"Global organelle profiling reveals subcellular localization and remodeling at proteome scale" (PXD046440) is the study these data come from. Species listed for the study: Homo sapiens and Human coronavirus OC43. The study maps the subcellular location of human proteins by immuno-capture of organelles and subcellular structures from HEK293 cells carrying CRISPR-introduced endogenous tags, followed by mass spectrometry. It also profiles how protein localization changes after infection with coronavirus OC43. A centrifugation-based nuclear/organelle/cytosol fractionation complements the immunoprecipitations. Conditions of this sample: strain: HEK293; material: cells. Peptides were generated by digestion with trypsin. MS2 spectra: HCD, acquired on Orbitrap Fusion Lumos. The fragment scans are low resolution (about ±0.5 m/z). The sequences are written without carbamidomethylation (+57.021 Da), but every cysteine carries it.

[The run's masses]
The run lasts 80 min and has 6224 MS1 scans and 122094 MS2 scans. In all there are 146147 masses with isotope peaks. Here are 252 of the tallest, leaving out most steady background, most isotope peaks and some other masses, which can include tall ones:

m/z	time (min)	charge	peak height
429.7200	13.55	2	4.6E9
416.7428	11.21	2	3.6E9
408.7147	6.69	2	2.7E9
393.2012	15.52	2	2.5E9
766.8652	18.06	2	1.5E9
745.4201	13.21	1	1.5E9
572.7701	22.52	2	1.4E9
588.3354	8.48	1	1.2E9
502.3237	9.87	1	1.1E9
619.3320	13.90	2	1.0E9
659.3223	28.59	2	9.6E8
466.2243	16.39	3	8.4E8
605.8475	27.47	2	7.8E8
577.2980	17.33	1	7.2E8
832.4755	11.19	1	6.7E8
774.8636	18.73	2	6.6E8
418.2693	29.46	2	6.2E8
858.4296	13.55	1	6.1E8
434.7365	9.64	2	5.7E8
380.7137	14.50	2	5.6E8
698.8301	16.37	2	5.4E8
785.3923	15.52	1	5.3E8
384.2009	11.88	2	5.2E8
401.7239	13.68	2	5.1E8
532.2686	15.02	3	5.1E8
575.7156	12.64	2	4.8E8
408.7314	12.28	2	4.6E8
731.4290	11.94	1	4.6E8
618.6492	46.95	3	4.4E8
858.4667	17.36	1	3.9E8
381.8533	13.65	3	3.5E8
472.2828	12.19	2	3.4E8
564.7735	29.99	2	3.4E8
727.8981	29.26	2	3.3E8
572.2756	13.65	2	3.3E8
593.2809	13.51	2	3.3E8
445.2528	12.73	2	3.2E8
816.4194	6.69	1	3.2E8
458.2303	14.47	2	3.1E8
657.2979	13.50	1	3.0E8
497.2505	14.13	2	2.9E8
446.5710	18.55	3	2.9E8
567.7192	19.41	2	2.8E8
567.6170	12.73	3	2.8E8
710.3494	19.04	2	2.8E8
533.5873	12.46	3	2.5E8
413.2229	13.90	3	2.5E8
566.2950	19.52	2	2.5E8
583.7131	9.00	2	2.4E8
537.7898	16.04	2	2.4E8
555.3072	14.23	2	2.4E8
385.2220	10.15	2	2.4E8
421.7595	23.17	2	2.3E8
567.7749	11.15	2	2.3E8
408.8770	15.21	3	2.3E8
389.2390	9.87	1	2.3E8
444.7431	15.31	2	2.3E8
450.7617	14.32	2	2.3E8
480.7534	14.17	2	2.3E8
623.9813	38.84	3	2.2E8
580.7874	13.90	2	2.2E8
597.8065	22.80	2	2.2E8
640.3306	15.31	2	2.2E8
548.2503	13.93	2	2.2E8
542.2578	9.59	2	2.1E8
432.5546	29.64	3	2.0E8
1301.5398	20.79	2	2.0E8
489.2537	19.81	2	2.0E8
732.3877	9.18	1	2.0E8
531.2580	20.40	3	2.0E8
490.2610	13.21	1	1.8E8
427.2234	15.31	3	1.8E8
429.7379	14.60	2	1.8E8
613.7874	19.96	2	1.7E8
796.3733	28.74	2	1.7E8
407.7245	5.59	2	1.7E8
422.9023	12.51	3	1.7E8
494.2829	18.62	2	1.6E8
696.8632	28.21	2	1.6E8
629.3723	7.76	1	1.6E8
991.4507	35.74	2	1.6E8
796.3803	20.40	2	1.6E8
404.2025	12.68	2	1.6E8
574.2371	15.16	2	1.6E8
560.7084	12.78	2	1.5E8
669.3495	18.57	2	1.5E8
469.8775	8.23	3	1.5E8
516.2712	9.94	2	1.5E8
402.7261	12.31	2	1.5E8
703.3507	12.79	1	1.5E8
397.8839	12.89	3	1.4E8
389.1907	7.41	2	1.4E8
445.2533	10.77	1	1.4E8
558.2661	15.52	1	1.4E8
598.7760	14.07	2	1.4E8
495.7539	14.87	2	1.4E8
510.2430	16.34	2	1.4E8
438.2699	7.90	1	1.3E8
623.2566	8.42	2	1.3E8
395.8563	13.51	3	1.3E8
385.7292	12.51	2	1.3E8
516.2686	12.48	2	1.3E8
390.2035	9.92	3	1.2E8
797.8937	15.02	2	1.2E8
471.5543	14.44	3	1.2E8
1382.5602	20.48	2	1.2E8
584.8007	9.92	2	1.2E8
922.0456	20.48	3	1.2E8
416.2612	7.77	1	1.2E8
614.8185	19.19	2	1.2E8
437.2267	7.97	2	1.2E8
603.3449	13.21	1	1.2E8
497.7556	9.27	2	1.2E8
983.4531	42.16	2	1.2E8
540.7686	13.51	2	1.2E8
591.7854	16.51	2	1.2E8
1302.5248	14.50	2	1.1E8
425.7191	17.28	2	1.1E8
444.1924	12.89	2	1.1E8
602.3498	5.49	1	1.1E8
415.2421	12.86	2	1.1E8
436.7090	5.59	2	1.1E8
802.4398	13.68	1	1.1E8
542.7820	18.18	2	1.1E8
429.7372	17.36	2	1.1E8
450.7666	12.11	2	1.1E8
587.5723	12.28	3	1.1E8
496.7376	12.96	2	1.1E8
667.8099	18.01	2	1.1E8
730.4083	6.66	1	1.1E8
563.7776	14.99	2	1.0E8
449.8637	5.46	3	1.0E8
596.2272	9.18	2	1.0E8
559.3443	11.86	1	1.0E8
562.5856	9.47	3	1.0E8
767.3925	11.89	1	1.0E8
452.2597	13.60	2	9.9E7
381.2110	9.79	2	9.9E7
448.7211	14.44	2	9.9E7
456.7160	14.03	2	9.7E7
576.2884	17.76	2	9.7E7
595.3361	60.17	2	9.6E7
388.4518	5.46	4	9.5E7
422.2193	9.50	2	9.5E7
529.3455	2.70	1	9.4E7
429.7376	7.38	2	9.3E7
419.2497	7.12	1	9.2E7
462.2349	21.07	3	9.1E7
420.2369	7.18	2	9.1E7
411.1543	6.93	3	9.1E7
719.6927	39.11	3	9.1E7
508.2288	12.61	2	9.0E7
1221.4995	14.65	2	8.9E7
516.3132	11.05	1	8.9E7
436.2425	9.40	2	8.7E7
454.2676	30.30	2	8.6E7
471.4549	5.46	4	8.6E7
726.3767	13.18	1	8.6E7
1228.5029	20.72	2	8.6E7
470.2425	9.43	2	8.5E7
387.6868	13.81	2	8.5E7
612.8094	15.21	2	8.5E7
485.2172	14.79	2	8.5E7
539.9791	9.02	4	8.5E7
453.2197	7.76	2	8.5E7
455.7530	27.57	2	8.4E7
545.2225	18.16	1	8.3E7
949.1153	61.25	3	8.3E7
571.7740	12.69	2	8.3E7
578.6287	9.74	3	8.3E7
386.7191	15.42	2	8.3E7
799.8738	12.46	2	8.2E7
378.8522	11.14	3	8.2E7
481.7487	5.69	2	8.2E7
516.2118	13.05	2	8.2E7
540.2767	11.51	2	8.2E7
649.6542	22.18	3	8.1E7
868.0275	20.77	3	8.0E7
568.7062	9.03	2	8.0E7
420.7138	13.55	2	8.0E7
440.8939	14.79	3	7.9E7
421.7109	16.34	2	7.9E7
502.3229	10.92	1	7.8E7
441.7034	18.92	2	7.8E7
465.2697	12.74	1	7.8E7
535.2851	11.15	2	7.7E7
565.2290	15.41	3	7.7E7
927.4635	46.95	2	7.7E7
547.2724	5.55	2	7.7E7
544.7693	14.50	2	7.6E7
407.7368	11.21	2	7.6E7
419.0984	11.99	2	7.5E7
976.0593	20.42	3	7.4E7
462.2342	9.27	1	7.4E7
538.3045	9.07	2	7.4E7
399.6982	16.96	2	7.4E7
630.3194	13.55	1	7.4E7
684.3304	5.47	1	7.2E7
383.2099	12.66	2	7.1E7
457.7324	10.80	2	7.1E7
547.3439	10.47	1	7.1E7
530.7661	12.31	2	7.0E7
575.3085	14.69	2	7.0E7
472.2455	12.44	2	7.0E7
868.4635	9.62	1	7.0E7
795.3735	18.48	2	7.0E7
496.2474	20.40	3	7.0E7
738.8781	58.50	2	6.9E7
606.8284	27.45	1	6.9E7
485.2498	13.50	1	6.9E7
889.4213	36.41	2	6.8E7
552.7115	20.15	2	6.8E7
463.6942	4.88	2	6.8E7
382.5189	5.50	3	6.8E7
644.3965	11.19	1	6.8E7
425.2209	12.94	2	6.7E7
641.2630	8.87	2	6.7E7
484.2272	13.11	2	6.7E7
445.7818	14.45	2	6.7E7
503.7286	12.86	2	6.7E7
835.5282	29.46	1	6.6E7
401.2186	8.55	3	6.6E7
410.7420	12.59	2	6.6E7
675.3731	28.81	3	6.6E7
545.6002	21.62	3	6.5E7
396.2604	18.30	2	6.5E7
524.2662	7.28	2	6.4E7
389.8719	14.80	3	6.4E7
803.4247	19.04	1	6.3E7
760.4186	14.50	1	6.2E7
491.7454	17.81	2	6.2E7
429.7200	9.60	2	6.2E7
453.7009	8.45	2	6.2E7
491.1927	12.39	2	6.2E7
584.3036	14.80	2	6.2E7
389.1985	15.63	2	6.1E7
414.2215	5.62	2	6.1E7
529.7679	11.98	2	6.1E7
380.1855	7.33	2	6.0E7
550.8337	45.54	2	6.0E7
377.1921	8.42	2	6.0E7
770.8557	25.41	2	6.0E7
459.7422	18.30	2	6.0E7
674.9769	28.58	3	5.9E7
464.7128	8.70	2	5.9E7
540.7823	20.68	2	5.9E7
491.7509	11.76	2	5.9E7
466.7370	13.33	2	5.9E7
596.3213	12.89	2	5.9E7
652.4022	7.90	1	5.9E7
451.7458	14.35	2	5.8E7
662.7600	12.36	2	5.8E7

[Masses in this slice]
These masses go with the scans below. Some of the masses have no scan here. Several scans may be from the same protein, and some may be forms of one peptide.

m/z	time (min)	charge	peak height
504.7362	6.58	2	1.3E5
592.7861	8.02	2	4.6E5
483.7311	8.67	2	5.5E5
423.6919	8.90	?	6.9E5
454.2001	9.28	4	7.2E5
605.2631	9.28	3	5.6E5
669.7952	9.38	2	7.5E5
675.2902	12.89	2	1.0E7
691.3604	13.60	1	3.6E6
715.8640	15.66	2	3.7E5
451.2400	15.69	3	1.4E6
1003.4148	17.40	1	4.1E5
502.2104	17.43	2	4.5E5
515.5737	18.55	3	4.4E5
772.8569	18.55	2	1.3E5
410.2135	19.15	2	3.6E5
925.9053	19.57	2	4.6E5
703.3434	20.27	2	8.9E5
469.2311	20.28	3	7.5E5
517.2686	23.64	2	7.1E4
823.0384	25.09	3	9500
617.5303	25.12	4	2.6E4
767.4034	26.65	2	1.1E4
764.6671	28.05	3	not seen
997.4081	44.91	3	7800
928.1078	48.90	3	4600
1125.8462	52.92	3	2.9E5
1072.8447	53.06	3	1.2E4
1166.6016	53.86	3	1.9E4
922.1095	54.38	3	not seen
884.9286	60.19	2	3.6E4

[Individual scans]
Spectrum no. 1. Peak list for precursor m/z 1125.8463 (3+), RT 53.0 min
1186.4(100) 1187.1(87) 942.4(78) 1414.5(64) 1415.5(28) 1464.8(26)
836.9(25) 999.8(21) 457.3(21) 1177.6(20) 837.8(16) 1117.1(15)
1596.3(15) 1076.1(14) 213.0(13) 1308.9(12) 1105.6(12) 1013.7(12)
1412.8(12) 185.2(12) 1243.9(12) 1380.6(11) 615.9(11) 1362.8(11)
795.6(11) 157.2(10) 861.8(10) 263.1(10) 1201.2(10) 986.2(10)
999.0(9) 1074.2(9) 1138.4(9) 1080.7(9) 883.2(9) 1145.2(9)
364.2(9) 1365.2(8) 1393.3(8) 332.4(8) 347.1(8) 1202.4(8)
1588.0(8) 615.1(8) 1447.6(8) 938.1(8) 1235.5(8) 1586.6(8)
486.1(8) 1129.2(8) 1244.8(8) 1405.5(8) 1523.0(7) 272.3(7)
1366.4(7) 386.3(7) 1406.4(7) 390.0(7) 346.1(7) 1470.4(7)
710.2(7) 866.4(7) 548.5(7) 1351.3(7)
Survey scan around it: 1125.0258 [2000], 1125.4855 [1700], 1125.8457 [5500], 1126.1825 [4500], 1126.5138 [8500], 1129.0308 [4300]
Peptide call: AIFDTPDEDPNYNPLPEERPGGFAWGEGQ[+0.9840]R, outside chance, 35%; or AIFDTPDEDPN[+0.9840]YNPLPEERPGGFAWGEGQR, outside chance, 30%; or AIFDTPDEDPNYN[+0.9840]PLPEERPGGFAWGEGQR, outside chance, 15%
Matched peaks, taking the likeliest candidate: 1447.6: y13+ | 942.4: y17++ | 999.8: y18++ | 1138.4: y20++ | 1186.4: y21++ | 1243.9: y22++ | 1308.9: y23++ | 1414.5: y25++ | 1523.0: y27++ | 1596.3: y28++ | 185.2: b2+ | 332.4: b3+ | 548.5: b5+ | 795.6: b14++ | 1129.2: y20-H2O++ | 1177.6: y21-H2O++ | 1405.5: y25-H2O++ | 157.2: a2+ or y1-H2O+

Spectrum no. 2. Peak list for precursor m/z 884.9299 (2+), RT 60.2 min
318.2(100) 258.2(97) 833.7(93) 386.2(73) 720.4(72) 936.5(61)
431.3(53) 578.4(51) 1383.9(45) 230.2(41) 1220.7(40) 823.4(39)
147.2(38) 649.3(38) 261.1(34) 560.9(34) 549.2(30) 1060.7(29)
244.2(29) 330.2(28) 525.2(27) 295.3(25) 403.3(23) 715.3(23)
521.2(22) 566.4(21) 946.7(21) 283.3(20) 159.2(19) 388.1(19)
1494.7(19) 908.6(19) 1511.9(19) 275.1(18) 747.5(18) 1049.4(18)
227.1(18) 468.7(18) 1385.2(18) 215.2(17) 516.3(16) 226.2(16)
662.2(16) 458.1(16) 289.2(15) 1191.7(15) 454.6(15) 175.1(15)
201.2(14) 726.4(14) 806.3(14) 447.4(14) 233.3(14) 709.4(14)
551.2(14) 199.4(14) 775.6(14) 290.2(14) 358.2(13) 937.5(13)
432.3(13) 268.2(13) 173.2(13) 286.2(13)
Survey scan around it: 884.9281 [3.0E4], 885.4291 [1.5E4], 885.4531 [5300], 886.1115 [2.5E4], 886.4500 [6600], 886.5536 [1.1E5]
Peptide call: PCQYCNIIAAFIGNK, secure, 99%
Matched peaks: 147.2: y1+ | 261.1: y2+ | 318.2: y3+ | 431.3: y4+ | 578.4: y5+ | 649.3: y6+ | 720.4: y7+ | 833.7: y8+ | 946.7: y9+ | 1060.7: y10+ | 1220.7: y11+ | 1383.9: y12+ | 1511.9: y13+ | 258.2: b2+ | 386.2: b3+ | 549.2: b4+ | 709.4: b5+ | 823.4: b6+ | 936.5: b7+ | 1049.4: b8+ | 1191.7: b10+ | 244.2: y2-NH3+ | 1494.7: y13-NH3+ | 806.3: b6-NH3+ | 230.2: a2+ | 358.2: a3+ | 521.2: a4+ | 432.3: y4+ isotope | 937.5: b7+ isotope

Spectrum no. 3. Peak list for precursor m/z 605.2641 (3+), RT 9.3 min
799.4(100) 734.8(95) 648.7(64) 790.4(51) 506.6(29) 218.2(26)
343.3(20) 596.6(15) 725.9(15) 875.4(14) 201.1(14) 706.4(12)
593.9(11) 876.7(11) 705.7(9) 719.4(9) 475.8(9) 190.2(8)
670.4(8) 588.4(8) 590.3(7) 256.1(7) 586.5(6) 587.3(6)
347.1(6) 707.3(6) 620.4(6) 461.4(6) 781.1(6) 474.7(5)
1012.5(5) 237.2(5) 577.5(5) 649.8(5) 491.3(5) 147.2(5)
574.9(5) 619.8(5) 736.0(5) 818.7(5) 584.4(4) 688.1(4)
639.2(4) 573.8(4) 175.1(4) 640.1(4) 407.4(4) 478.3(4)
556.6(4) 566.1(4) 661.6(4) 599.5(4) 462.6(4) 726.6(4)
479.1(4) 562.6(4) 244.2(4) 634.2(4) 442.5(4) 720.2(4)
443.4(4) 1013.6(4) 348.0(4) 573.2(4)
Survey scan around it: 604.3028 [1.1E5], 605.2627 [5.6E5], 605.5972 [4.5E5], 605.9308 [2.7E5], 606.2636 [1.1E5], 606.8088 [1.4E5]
Peptide call: GCEGDGPEHGVEEGTRK, secure, 99%
Matched peaks: 147.2: y1+ | 590.3: y5+ | 719.4: y6+ | 875.4: y8+ | 1012.5: y9+ | 506.6: y9++ | 648.7: y12++ | 734.8: y14++ | 218.2: b2+ | 347.1: b3+ | 190.2: a2+ | 705.7: b14++ or y13++ | 1013.6: y9+ isotope

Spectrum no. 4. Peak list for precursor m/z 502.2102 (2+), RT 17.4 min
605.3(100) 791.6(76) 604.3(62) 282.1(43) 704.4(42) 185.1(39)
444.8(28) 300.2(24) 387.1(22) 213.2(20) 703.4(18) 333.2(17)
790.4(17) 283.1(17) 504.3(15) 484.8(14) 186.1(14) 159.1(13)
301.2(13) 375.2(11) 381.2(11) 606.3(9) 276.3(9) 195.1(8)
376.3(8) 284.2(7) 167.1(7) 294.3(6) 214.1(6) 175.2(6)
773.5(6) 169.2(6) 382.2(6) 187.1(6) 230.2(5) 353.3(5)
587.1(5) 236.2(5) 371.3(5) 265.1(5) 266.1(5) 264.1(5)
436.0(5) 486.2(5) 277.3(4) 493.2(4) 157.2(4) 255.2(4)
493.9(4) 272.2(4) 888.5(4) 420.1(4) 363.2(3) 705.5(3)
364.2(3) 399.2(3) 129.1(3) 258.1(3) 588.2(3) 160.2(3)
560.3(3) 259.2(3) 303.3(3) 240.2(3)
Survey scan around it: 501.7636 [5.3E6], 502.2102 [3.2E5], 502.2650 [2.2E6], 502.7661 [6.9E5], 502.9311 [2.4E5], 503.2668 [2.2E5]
Peptide call: GQDPVSSPCG, probable, 90%
Matched peaks: 236.2: y2+ | 333.2: y3+ | 420.1: y4+ | 606.3: y6+ | 703.4: y7+ | 301.2: b3+ | 169.2: b2-NH3+ | 381.2: b4-NH3+ | 493.2: precursor-H2O++

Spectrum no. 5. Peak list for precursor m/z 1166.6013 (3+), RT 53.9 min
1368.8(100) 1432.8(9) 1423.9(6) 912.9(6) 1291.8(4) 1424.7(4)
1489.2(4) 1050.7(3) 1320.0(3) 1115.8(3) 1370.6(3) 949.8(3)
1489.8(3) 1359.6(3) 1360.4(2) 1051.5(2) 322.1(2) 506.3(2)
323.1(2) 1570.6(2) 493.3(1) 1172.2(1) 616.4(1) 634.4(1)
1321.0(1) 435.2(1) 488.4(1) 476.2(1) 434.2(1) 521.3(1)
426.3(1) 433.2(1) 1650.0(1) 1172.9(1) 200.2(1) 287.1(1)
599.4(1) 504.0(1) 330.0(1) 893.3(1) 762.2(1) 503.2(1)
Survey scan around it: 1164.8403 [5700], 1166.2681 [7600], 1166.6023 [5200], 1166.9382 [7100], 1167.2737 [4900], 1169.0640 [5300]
Peptide call: AQSAYLQPGPAALEGSGLASASSLSSLREPSLQ[+0.9840]PR, outside chance, 35%
Matched peaks: 1051.5: y21++ | 1115.8: y22++ | 1291.8: y26++ | 1320.0: y27++ | 1368.8: y28++ | 912.9: y28+++ | 1432.8: y29++ | 1489.2: y30++ | 1359.6: y28-H2O++ | 1423.9: y29-H2O++

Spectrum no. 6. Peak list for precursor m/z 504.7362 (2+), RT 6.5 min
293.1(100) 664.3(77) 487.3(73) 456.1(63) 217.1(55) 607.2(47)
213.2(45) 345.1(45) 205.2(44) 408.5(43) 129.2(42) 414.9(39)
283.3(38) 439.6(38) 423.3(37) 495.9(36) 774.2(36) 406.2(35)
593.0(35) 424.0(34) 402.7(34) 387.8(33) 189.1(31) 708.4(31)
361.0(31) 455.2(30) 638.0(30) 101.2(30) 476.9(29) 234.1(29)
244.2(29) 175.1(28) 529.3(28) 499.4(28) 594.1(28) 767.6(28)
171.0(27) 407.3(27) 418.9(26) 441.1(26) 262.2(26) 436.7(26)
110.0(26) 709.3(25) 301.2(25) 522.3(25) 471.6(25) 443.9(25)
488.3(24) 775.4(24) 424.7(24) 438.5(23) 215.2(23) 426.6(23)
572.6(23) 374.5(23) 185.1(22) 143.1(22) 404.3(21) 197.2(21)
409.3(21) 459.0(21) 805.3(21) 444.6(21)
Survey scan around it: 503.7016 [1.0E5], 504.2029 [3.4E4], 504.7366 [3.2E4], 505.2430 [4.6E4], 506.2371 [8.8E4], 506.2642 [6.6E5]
Peptide call: TDQAAVM[+15.9949]EK, secure, 99%
Matched peaks: 423.3: y3+ | 522.3: y4+ | 593.0: y5+ | 664.3: y6+ | 217.1: b2+ | 345.1: b3+ | 487.3: b5+ | 189.1: a2+ | 495.9: precursor-H2O++ | 488.3: b5+ isotope

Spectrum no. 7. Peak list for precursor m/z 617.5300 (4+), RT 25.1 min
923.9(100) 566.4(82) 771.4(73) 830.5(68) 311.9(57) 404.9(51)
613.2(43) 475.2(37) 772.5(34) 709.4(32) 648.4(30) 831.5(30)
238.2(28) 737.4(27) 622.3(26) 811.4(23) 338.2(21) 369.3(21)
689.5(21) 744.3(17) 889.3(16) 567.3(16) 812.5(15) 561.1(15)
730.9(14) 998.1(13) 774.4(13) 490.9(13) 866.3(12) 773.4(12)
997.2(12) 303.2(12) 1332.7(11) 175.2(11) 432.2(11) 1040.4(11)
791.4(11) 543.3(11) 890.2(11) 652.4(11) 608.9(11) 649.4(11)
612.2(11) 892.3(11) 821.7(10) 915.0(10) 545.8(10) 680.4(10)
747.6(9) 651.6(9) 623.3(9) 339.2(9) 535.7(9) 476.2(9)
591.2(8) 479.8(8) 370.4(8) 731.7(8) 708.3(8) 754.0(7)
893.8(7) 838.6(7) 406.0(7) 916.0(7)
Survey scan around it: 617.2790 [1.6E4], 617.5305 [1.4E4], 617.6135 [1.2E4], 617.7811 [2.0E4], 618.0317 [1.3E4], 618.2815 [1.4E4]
Peptide call: RQEEIDYRPDGGAGDADFHYR, secure, 99%
Matched peaks: 175.2: y1+ | 338.2: y2+ | 475.2: y3+ | 238.2: y3++ | 622.3: y4+ | 311.9: y4++ | 737.4: y5+ | 369.3: y5++ | 404.9: y6++ | 689.5: y13++ | 566.4: y15+++ | 543.3: b4+ | 771.4: b6+ | 744.3: b13++ | 830.5: b15++ | 866.3: b16++ | 923.9: b17++ | 997.2: b18++ | 791.4: y6-NH3+ | 545.8: b8++ or y10-H2O++ | 680.4: b11++ or y13-H2O++ | 613.2: precursor-H2O++++ | 476.2: y3+ isotope | 623.3: y4+ isotope | 772.5: b6+ isotope

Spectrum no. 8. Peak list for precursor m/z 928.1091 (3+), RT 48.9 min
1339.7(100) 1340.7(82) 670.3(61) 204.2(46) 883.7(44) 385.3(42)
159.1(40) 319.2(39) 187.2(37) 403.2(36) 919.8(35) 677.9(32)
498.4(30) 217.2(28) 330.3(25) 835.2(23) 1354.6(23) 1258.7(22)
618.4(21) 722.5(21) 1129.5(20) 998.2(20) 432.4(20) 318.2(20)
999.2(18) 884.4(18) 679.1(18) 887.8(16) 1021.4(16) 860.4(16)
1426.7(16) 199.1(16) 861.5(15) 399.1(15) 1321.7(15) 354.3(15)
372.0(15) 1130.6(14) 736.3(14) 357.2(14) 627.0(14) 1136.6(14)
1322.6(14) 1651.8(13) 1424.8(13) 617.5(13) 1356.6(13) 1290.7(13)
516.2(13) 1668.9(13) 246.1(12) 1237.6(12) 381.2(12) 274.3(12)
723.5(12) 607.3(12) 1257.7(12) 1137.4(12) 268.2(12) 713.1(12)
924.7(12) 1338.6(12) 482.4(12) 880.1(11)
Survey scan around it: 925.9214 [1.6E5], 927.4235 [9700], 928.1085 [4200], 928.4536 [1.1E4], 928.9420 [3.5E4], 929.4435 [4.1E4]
Peptide call: FNSYNNAGM[+15.9949]PPFPIIIHDEPTYAR picked at isotope +2, uncertain, 40%; or FN[+0.9840]SYNNAGM[+15.9949]PPFPIIIHDEPTYAR picked at isotope +1, outside chance, 10%
Matched peaks, taking the likeliest candidate: 246.1: y2+ | 607.3: y5+ | 736.3: y6+ | 1424.8: y12+ | 713.1: y12++ | 1668.9: y14+ | 835.2: y14++ | 883.7: y15++ | 1021.4: y18++ | 1356.6: b12+ | 1338.6: b12-H2O+

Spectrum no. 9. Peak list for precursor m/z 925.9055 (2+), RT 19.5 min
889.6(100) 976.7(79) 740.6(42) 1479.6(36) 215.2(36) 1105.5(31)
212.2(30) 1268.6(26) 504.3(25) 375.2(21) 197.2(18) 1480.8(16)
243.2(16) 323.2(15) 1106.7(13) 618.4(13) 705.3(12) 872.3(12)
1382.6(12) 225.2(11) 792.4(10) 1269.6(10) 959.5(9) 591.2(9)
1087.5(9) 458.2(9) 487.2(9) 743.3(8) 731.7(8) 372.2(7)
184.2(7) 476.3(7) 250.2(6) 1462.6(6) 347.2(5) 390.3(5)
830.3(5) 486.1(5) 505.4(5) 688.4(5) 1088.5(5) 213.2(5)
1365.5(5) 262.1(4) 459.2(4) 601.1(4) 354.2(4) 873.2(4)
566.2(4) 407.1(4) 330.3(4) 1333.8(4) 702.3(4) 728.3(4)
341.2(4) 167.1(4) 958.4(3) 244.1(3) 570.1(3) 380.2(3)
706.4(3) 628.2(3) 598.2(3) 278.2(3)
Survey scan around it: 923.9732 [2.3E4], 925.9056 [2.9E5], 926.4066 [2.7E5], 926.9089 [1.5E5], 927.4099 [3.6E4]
Peptide call: EIEPNYESPSSNNQDK, secure, 99%
Matched peaks: 262.1: y2+ | 390.3: y3+ | 504.3: y4+ | 618.4: y5+ | 705.3: y6+ | 792.4: y7+ | 889.6: y8+ | 976.7: y9+ | 1105.5: y10+ | 1268.6: y11+ | 1382.6: y12+ | 1479.6: y13+ | 740.6: y13++ | 243.2: b2+ | 487.2: y4-NH3+ | 688.4: y6-NH3+ | 872.3: y8-NH3+ | 958.4: y9-H2O+ | 959.5: y9-NH3+ | 1087.5: y10-H2O+ | 1365.5: y12-NH3+ | 1462.6: y13-NH3+ | 225.2: b2-H2O+ | 354.2: b3-H2O+ | 566.2: b5-NH3+ | 728.3: b6-H2O+ | 215.2: a2+ | 505.4: y4+ isotope | 706.4: y6+ isotope | 873.2: y8-NH3+ isotope | 1106.7: y10+ isotope | 1269.6: y11+ isotope | 1480.8: y13+ isotope

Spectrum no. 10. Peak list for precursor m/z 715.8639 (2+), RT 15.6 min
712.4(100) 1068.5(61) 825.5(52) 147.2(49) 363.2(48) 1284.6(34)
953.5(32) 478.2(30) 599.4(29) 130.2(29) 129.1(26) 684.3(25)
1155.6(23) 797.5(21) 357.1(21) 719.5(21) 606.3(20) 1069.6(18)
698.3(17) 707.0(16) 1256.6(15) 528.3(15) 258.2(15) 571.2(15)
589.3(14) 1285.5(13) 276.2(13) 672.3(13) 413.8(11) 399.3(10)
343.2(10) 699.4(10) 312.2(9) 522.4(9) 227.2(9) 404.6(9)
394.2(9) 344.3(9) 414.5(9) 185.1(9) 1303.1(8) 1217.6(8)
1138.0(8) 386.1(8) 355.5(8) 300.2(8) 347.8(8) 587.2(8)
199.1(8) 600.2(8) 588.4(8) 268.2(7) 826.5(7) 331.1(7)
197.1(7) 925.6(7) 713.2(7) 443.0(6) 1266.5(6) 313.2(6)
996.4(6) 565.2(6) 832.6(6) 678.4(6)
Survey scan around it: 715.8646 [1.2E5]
Peptide call: GRAENALLQDSEK, secure, 99%
Matched peaks: 147.2: y1+ | 276.2: y2+ | 363.2: y3+ | 478.2: y4+ | 606.3: y5+ | 719.5: y6+ | 832.6: y7+ | 1217.6: y11+ | 528.3: b5+ | 599.4: b6+ | 300.2: b6++ | 712.4: b7+ | 825.5: b8+ | 953.5: b9+ | 1068.5: b10+ | 1155.6: b11+ | 1284.6: b12+ | 129.1: y1-H2O+ | 130.2: y1-NH3+ | 258.2: y2-H2O+ | 589.3: y5-NH3+ | 678.4: y12-H2O++ | 197.1: b2-NH3+ | 268.2: b3-NH3+ | 1266.5: b12-H2O+ | 386.1: a4+ | 925.6: a9+ | 1256.6: a12+ | 707.0: precursor-H2O++ | 600.2: b6+ isotope | 826.5: b8+ isotope | 1069.6: b10+ isotope | 1285.5: b12+ isotope

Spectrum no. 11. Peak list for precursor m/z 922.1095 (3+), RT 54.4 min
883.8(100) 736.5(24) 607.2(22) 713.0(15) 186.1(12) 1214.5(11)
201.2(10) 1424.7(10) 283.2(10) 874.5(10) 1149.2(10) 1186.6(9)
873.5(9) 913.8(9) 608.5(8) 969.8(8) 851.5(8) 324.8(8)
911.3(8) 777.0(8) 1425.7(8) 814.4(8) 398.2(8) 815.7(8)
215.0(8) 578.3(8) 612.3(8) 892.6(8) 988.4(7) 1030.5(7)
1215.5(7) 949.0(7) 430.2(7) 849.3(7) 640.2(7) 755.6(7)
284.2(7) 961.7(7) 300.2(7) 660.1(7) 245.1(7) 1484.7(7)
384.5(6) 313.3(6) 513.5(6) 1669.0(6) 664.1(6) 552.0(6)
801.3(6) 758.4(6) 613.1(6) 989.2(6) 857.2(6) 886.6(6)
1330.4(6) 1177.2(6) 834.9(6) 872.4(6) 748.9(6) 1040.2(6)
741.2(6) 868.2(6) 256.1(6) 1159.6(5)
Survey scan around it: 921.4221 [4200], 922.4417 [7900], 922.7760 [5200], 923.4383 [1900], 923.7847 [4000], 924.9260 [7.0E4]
Peptide call: FNSYNNAGMPPFPIIIHDEPTYAR, probable, 90%
Matched peaks: 607.2: y5+ | 736.5: y6+ | 851.5: y7+ | 988.4: y8+ | 1214.5: y10+ | 1424.7: y12+ | 713.0: y12++ | 1669.0: y14+ | 834.9: y14++ | 883.8: y15++ | 873.5: y23+++ | 868.2: b8+ | 874.5: y15-H2O++ | 245.1: b2-NH3+ | 1215.5: y10+ isotope | 1425.7: y12+ isotope

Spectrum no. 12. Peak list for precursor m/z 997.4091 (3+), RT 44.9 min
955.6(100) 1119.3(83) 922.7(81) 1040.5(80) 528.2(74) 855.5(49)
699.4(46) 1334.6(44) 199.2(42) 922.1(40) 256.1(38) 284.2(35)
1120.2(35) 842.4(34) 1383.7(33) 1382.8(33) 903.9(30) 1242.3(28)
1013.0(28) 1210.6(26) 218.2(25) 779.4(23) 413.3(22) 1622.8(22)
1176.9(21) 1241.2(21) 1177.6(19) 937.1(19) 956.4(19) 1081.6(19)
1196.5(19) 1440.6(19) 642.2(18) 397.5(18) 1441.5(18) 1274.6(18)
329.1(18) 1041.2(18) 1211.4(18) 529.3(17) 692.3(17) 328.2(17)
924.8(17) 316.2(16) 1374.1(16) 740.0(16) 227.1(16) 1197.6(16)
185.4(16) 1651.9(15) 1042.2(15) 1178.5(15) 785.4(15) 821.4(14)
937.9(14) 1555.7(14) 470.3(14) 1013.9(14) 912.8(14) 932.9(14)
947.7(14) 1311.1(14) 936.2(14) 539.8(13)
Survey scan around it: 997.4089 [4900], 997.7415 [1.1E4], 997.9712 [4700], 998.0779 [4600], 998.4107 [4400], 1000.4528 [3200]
Peptide call: LLPWEDPDDPEKDEDDMEETEEDAK, secure, 99%
Matched peaks: 218.2: y2+ | 692.3: y6+ | 821.4: y7+ | 1196.5: y10+ | 1440.6: y12+ | 1555.7: y13+ | 842.4: y14++ | 1013.0: y17++ | 1119.3: y19++ | 1176.9: y20++ | 1241.2: y21++ | 1382.8: y23++ | 922.1: y23+++ | 227.1: b2+ | 316.2: y3-NH3+ | 199.2: a2+ | 955.6: b16++ or y16++ | 1081.6: b9+ or y9+ | 1197.6: y10+ isotope | 1441.5: y12+ isotope

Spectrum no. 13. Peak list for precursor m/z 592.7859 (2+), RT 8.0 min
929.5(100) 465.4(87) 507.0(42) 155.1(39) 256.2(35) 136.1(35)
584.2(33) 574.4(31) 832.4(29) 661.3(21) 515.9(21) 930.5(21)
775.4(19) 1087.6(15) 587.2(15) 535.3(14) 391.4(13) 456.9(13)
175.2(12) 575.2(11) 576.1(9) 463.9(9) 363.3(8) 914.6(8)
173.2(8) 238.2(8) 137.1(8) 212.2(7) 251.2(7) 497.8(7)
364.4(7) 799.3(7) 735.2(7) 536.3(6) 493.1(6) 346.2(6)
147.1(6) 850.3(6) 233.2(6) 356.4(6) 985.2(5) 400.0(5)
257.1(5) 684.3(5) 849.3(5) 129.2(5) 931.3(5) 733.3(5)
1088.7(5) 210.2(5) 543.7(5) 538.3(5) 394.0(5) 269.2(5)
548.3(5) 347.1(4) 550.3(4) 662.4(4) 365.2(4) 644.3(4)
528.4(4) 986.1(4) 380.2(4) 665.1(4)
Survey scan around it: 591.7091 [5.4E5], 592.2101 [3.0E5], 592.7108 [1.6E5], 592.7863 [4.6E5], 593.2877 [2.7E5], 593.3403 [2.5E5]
Peptide call: PGTPGNSPSSQR, secure, 99%
Matched peaks: 175.2: y1+ | 574.4: y5+ | 661.3: y6+ | 775.4: y7+ | 832.4: y8+ | 929.5: y9+ | 465.4: y9++ | 515.9: y10++ | 1087.6: y11+ | 155.1: b2+ | 256.2: b3+ | 644.3: y6-NH3+ | 507.0: y10-H2O++ | 535.3: y11-H2O++ | 238.2: b3-H2O+ | 584.2: precursor-H2O++ | 575.2: y5+ isotope | 662.4: y6+ isotope | 930.5: y9+ isotope | 1088.7: y11+ isotope

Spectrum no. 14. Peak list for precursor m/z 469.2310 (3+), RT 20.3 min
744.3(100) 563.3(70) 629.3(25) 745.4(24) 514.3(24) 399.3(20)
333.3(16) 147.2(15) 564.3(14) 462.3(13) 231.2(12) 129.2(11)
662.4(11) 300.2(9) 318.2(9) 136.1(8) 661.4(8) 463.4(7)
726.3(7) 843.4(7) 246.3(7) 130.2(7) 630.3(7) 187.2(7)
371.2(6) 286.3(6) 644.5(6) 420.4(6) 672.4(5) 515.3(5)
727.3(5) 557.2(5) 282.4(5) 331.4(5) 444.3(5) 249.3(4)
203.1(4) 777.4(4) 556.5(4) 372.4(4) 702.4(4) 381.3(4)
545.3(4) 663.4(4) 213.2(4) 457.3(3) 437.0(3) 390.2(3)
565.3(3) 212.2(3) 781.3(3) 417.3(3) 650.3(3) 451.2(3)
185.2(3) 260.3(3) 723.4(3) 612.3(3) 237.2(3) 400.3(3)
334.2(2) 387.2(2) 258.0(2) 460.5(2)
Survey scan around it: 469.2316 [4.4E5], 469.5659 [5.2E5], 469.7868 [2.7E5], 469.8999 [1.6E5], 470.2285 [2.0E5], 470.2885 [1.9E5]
Peptide call: RELDDDVTESVK, secure, 99%
Matched peaks: 147.2: y1+ | 246.3: y2+ | 333.3: y3+ | 462.3: y4+ | 563.3: y5+ | 662.4: y6+ | 777.4: y7+ | 286.3: b2+ | 399.3: b3+ | 514.3: b4+ | 629.3: b5+ | 744.3: b6+ | 843.4: b7+ | 444.3: y4-H2O+ | 545.3: y5-H2O+ | 612.3: b5-NH3+ | 129.2: a1+ | 400.3: b3+ isotope | 515.3: b4+ isotope | 564.3: y5+ isotope | 663.4: y6+ isotope | 745.4: b6+ isotope

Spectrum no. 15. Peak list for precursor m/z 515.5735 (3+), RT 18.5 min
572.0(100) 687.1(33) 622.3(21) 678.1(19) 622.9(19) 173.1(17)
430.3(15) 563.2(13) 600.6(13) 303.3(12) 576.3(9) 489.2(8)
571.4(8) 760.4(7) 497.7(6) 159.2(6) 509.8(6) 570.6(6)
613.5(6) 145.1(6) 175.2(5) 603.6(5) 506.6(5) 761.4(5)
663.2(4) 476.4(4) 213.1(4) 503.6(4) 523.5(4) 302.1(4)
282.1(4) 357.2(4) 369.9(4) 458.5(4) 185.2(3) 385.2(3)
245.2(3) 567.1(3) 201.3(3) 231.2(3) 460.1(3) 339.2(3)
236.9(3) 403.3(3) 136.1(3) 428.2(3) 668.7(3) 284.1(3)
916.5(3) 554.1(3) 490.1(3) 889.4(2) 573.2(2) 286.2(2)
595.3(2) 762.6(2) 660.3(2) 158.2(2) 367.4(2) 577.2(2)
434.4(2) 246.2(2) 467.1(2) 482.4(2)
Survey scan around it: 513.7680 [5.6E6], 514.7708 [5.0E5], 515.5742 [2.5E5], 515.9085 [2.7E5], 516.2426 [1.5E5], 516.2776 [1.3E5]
Peptide call: GDETPREPSSWGAR, secure, 99%
Matched peaks: 175.2: y1+ | 303.3: y3+ | 489.2: y4+ | 576.3: y5+ | 760.4: y7+ | 889.4: y8+ | 523.5: y9++ | 572.0: y10++ | 687.1: y12++ | 173.1: b2+ | 302.1: b3+ | 403.3: b4+ | 286.2: y3-NH3+ | 678.1: y12-H2O++ | 284.1: b3-H2O+ | 385.2: b4-H2O+ | 145.1: a2+ | 563.2: y10-NH3++ or y10-H2O++ | 159.2: Imm-W | 490.1: y4+ isotope | 577.2: y5+ isotope

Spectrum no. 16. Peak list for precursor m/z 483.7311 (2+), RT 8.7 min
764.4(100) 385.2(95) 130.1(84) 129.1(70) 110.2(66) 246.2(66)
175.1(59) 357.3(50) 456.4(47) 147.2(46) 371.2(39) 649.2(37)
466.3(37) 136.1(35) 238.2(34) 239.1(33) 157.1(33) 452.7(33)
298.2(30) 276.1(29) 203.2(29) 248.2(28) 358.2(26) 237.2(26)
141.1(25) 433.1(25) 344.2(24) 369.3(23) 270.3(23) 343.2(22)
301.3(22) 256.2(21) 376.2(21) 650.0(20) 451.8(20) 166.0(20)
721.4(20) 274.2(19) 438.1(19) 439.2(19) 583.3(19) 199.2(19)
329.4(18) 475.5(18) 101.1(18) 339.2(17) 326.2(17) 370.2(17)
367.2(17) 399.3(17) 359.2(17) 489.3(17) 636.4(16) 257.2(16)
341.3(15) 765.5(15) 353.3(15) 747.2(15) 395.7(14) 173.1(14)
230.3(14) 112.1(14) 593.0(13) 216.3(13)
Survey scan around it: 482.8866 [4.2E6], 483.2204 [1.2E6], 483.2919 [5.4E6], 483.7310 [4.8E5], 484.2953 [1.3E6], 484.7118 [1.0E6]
Peptide call: TTDCLQTK, secure, 99%
Matched peaks: 147.2: y1+ | 248.2: y2+ | 376.2: y3+ | 489.3: y4+ | 764.4: y6+ | 203.2: b2+ | 129.1: y1-H2O+ | 175.1: a2+ | 765.5: y6+ isotope

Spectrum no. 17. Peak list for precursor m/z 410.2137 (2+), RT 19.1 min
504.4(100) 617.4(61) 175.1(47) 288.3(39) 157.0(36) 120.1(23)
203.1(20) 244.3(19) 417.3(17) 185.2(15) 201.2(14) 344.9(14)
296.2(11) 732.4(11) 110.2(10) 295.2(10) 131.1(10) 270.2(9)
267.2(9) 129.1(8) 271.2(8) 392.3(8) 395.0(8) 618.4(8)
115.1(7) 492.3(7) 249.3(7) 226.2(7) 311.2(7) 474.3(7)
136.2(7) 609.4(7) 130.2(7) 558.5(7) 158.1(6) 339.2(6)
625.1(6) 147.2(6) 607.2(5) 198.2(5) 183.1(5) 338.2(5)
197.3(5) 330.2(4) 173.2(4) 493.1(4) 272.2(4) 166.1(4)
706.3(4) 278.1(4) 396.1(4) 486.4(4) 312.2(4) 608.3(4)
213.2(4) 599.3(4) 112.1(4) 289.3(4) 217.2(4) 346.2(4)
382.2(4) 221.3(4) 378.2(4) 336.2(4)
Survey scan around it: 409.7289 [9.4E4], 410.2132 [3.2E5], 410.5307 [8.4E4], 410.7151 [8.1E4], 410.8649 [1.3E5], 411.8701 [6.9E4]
Peptide call: SDLSELR, probable, 95%
Matched peaks: 288.3: y2+ | 417.3: y3+ | 504.4: y4+ | 617.4: y5+ | 732.4: y6+ | 203.1: b2+ | 157.0: y1-H2O+ | 270.2: y2-H2O+ | 486.4: y4-H2O+ | 599.3: y5-H2O+ | 185.2: b2-H2O+ | 175.1: y1+ or a2+ | 618.4: y5+ isotope

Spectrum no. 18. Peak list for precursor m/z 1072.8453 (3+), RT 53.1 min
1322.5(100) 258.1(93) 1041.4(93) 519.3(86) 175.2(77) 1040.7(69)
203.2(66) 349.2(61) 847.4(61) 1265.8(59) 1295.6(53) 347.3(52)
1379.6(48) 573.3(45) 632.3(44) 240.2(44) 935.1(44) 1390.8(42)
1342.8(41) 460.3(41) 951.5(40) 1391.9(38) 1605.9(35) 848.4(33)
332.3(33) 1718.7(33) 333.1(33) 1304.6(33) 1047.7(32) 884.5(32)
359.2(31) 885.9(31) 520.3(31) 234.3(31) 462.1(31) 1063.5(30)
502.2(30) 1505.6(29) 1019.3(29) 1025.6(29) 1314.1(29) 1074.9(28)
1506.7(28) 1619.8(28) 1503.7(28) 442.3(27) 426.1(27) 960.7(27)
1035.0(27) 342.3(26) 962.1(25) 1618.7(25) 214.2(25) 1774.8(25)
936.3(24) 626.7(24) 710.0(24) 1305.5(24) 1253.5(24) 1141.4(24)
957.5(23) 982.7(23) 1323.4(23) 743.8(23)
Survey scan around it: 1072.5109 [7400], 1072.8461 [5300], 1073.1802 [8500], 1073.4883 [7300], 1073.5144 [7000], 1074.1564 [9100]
Peptide call: AMEQINSCTALQHLDLSDNNISQIGDLSK picked at isotope +1, uncertain, 55%; or AMEQINSCTALQ[+0.9840]HLDLSDNNISQIGDLSK, outside chance, 15%; or AMEQINSCTALQHLDLSDN[+0.9840]NISQIGDLSK, outside chance, 10%; or AMEQINSCTALQHLDLSDNN[+0.9840]ISQIGDLSK, outside chance, 5%
Matched peaks, taking the likeliest candidate: 234.3: y2+ | 347.3: y3+ | 462.1: y4+ | 519.3: y5+ | 632.3: y6+ | 847.4: y8+ | 960.7: y9+ | 1390.8: y13+ | 1503.7: y14+ | 1618.7: y15+ | 935.1: y17++ | 1141.4: y21++ | 1322.5: y24++ | 962.1: y26+++ | 203.2: b2+ | 332.3: b3+ | 460.3: b4+ | 573.3: b5+ | 502.2: y5-NH3+ | 442.3: b4-H2O+ | 175.2: a2+ | 743.8: y14-H2O++ or y14-NH3++ | 520.3: y5+ isotope | 848.4: y8+ isotope | 1391.9: y13+ isotope | 1619.8: y15+ isotope

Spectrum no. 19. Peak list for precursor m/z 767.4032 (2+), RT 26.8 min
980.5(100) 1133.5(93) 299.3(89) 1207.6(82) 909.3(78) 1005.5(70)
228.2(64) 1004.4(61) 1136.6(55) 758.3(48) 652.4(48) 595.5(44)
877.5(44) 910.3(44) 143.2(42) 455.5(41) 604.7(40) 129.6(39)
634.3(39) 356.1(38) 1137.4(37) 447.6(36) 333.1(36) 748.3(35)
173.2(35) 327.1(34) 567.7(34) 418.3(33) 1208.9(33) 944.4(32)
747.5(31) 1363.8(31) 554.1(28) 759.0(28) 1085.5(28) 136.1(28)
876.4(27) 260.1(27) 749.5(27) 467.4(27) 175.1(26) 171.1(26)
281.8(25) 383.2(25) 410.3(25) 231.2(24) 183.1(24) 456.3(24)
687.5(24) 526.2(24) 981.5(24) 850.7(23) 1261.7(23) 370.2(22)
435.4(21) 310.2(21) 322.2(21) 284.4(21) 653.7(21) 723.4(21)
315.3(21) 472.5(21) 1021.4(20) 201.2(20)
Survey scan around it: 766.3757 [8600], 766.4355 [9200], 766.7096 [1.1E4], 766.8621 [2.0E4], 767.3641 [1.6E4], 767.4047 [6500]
Peptide call: AVGVAGVAGEAGPPPER, secure, 99%
Matched peaks: 175.1: y1+ | 595.5: y5+ | 652.4: y6+ | 723.4: y7+ | 909.3: y9+ | 980.5: y10+ | 1136.6: y12+ | 1207.6: y13+ | 604.7: y13++ | 1363.8: y15+ | 171.1: b2+ | 228.2: b3+ | 327.1: b4+ | 1133.5: b14+ | 383.2: y3-H2O+ | 143.2: a2+ | 370.2: a5+ | 455.5: y9++ or b6+ | 758.3: precursor-H2O++ | 910.3: y9+ isotope | 981.5: y10+ isotope

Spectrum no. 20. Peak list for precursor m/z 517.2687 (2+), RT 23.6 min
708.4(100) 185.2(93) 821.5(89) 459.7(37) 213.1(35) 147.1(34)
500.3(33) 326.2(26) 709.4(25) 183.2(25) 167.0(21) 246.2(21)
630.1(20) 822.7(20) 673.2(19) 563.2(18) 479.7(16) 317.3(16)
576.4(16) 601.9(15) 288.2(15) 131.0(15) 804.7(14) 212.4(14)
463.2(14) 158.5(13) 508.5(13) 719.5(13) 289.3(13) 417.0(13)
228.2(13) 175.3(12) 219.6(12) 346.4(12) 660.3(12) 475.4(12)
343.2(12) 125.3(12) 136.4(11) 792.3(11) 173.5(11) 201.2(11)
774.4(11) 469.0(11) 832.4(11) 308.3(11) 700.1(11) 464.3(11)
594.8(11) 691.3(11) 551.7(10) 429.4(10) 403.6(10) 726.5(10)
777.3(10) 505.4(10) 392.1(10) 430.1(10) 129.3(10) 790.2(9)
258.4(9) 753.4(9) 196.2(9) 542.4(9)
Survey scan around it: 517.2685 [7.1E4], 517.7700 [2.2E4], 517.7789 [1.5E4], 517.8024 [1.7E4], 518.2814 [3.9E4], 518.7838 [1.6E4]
Peptide call: DPLNNYAVK, secure, 99%
Matched peaks: 147.1: y1+ | 246.2: y2+ | 317.3: y3+ | 708.4: y6+ | 821.5: y7+ | 459.7: y8++ | 213.1: b2+ | 326.2: b3+ | 228.2: y2-H2O+ | 185.2: a2+ | 508.5: precursor-H2O++ | 709.4: y6+ isotope | 822.7: y7+ isotope

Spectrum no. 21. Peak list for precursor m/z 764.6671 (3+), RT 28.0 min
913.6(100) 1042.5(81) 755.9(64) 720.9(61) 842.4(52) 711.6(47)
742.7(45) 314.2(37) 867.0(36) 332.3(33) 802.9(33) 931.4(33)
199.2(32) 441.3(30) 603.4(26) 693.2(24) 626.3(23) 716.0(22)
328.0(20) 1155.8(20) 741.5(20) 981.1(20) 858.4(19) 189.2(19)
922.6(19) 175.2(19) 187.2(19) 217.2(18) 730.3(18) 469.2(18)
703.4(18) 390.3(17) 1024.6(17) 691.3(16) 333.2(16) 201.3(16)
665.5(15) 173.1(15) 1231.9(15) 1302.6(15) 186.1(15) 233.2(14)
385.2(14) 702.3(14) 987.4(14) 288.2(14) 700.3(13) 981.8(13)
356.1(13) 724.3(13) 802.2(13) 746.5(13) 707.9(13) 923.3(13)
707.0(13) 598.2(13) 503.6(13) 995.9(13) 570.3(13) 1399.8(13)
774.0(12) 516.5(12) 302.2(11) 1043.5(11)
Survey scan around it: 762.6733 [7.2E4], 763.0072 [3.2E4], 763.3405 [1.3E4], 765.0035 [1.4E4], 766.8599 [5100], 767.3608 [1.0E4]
Peptide call: DTDVEEGSEVEDERPAWNSK, secure, 99%
Matched peaks: 702.3: y6+ | 858.4: y7+ | 987.4: y8+ | 730.3: y12++ | 774.0: y13++ | 516.5: y13+++ | 867.0: y15++ | 931.4: y16++ | 981.1: y17++ | 332.3: b3+ | 746.5: b7+ | 922.6: y16-H2O++ | 199.2: b2-H2O+ | 314.2: b3-H2O+ | 189.2: a2+ | 217.2: b2+ or y2-NH3+

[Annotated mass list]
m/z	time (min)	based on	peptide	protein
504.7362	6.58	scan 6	TDQAAVM[+15.9949]EK	PEAK1
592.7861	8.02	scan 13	PGTPGNSPSSQR	DENND2B
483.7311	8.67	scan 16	TTDCLQTK	PEAK1
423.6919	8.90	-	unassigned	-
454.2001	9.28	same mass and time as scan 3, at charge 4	GCEGDGPEHGVEEGTRK	SHROOM3
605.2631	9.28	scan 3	GCEGDGPEHGVEEGTRK	SHROOM3
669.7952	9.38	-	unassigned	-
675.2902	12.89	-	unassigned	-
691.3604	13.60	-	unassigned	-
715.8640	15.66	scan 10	GRAENALLQDSEK	PEAK1
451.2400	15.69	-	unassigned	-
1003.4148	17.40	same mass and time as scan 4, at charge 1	GQDPVSSPCG	CLCC1
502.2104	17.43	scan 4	GQDPVSSPCG	CLCC1
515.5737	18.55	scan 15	GDETPREPSSWGAR	SHROOM3
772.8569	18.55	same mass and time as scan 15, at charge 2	GDETPREPSSWGAR	SHROOM3
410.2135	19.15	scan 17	SDLSELR	RAB43 (or a close relative)
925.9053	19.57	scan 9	EIEPNYESPSSNNQDK	PEAK1
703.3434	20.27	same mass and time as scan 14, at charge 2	RELDDDVTESVK	SLC6A15
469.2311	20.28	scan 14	RELDDDVTESVK	SLC6A15
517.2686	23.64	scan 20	DPLNNYAVK	PEAK1
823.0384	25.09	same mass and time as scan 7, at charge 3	RQEEIDYRPDGGAGDADFHYR	CLCC1
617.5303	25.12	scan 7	RQEEIDYRPDGGAGDADFHYR	CLCC1
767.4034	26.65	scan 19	AVGVAGVAGEAGPPPER	DENND2B
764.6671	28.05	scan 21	DTDVEEGSEVEDERPAWNSK	SLC6A15
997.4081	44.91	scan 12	LLPWEDPDDPEKDEDDMEETEEDAK	PEAK1
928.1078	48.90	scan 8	FNSYNNAGM[+15.9949]PPFPIIIHDEPTYAR picked at isotope +2 (only a guess)	PEAK1, if the peptide is right
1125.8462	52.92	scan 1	AIFDTPDEDPNYNPLPEERPGGFAWGEGQ[+0.9840]R (only a guess)	DERL2, if the peptide is right
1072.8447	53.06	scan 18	AMEQINSCTALQHLDLSDNNISQIGDLSK picked at isotope +1 (modification uncertain)	CEP97
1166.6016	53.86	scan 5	AQSAYLQPGPAALEGSGLASASSLSSLREPSLQ[+0.9840]PR (only a guess)	SHROOM3, if the peptide is right
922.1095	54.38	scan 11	FNSYNNAGMPPFPIIIHDEPTYAR	PEAK1
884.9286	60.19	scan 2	PCQYCNIIAAFIGNK	FAM76A

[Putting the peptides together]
- Scans 3 and 15: 2 peptides of Protein Shroom3 (SHROOM3, Q8TF72). These scans cover residues 1202-1215 and 1402-1418 of its 1996 residues. Scan 5 may belong here too.
- Scans 4 and 7: 2 peptides of Chloride channel CLIC-like protein 1 (CLCC1, Q96S66). These scans cover residues 381-401 and 542-551 of its 551 residues.
- Scans 6, 9, 10, 11, 12, 16 and 20: 7 peptides of Inactive tyrosine-protein kinase PEAK1 (PEAK1, Q9H792). These scans cover residues 382-397, 595-618, 682-689, 1009-1030, 1351-1359 and 1402-1426 of its 1746 residues. Scan 8 may belong here too.
- Scans 13 and 19: 2 peptides of DENN domain-containing protein 2B (DENND2B, P78524). These scans cover residues 338-354 and 362-373 of its 1137 residues.
- Scans 14 and 21: 2 peptides of Sodium-dependent neutral amino acid transporter B(0)AT2 (SLC6A15, Q9H2J7). These scans cover residues 10-21 and 48-67 of its 730 residues.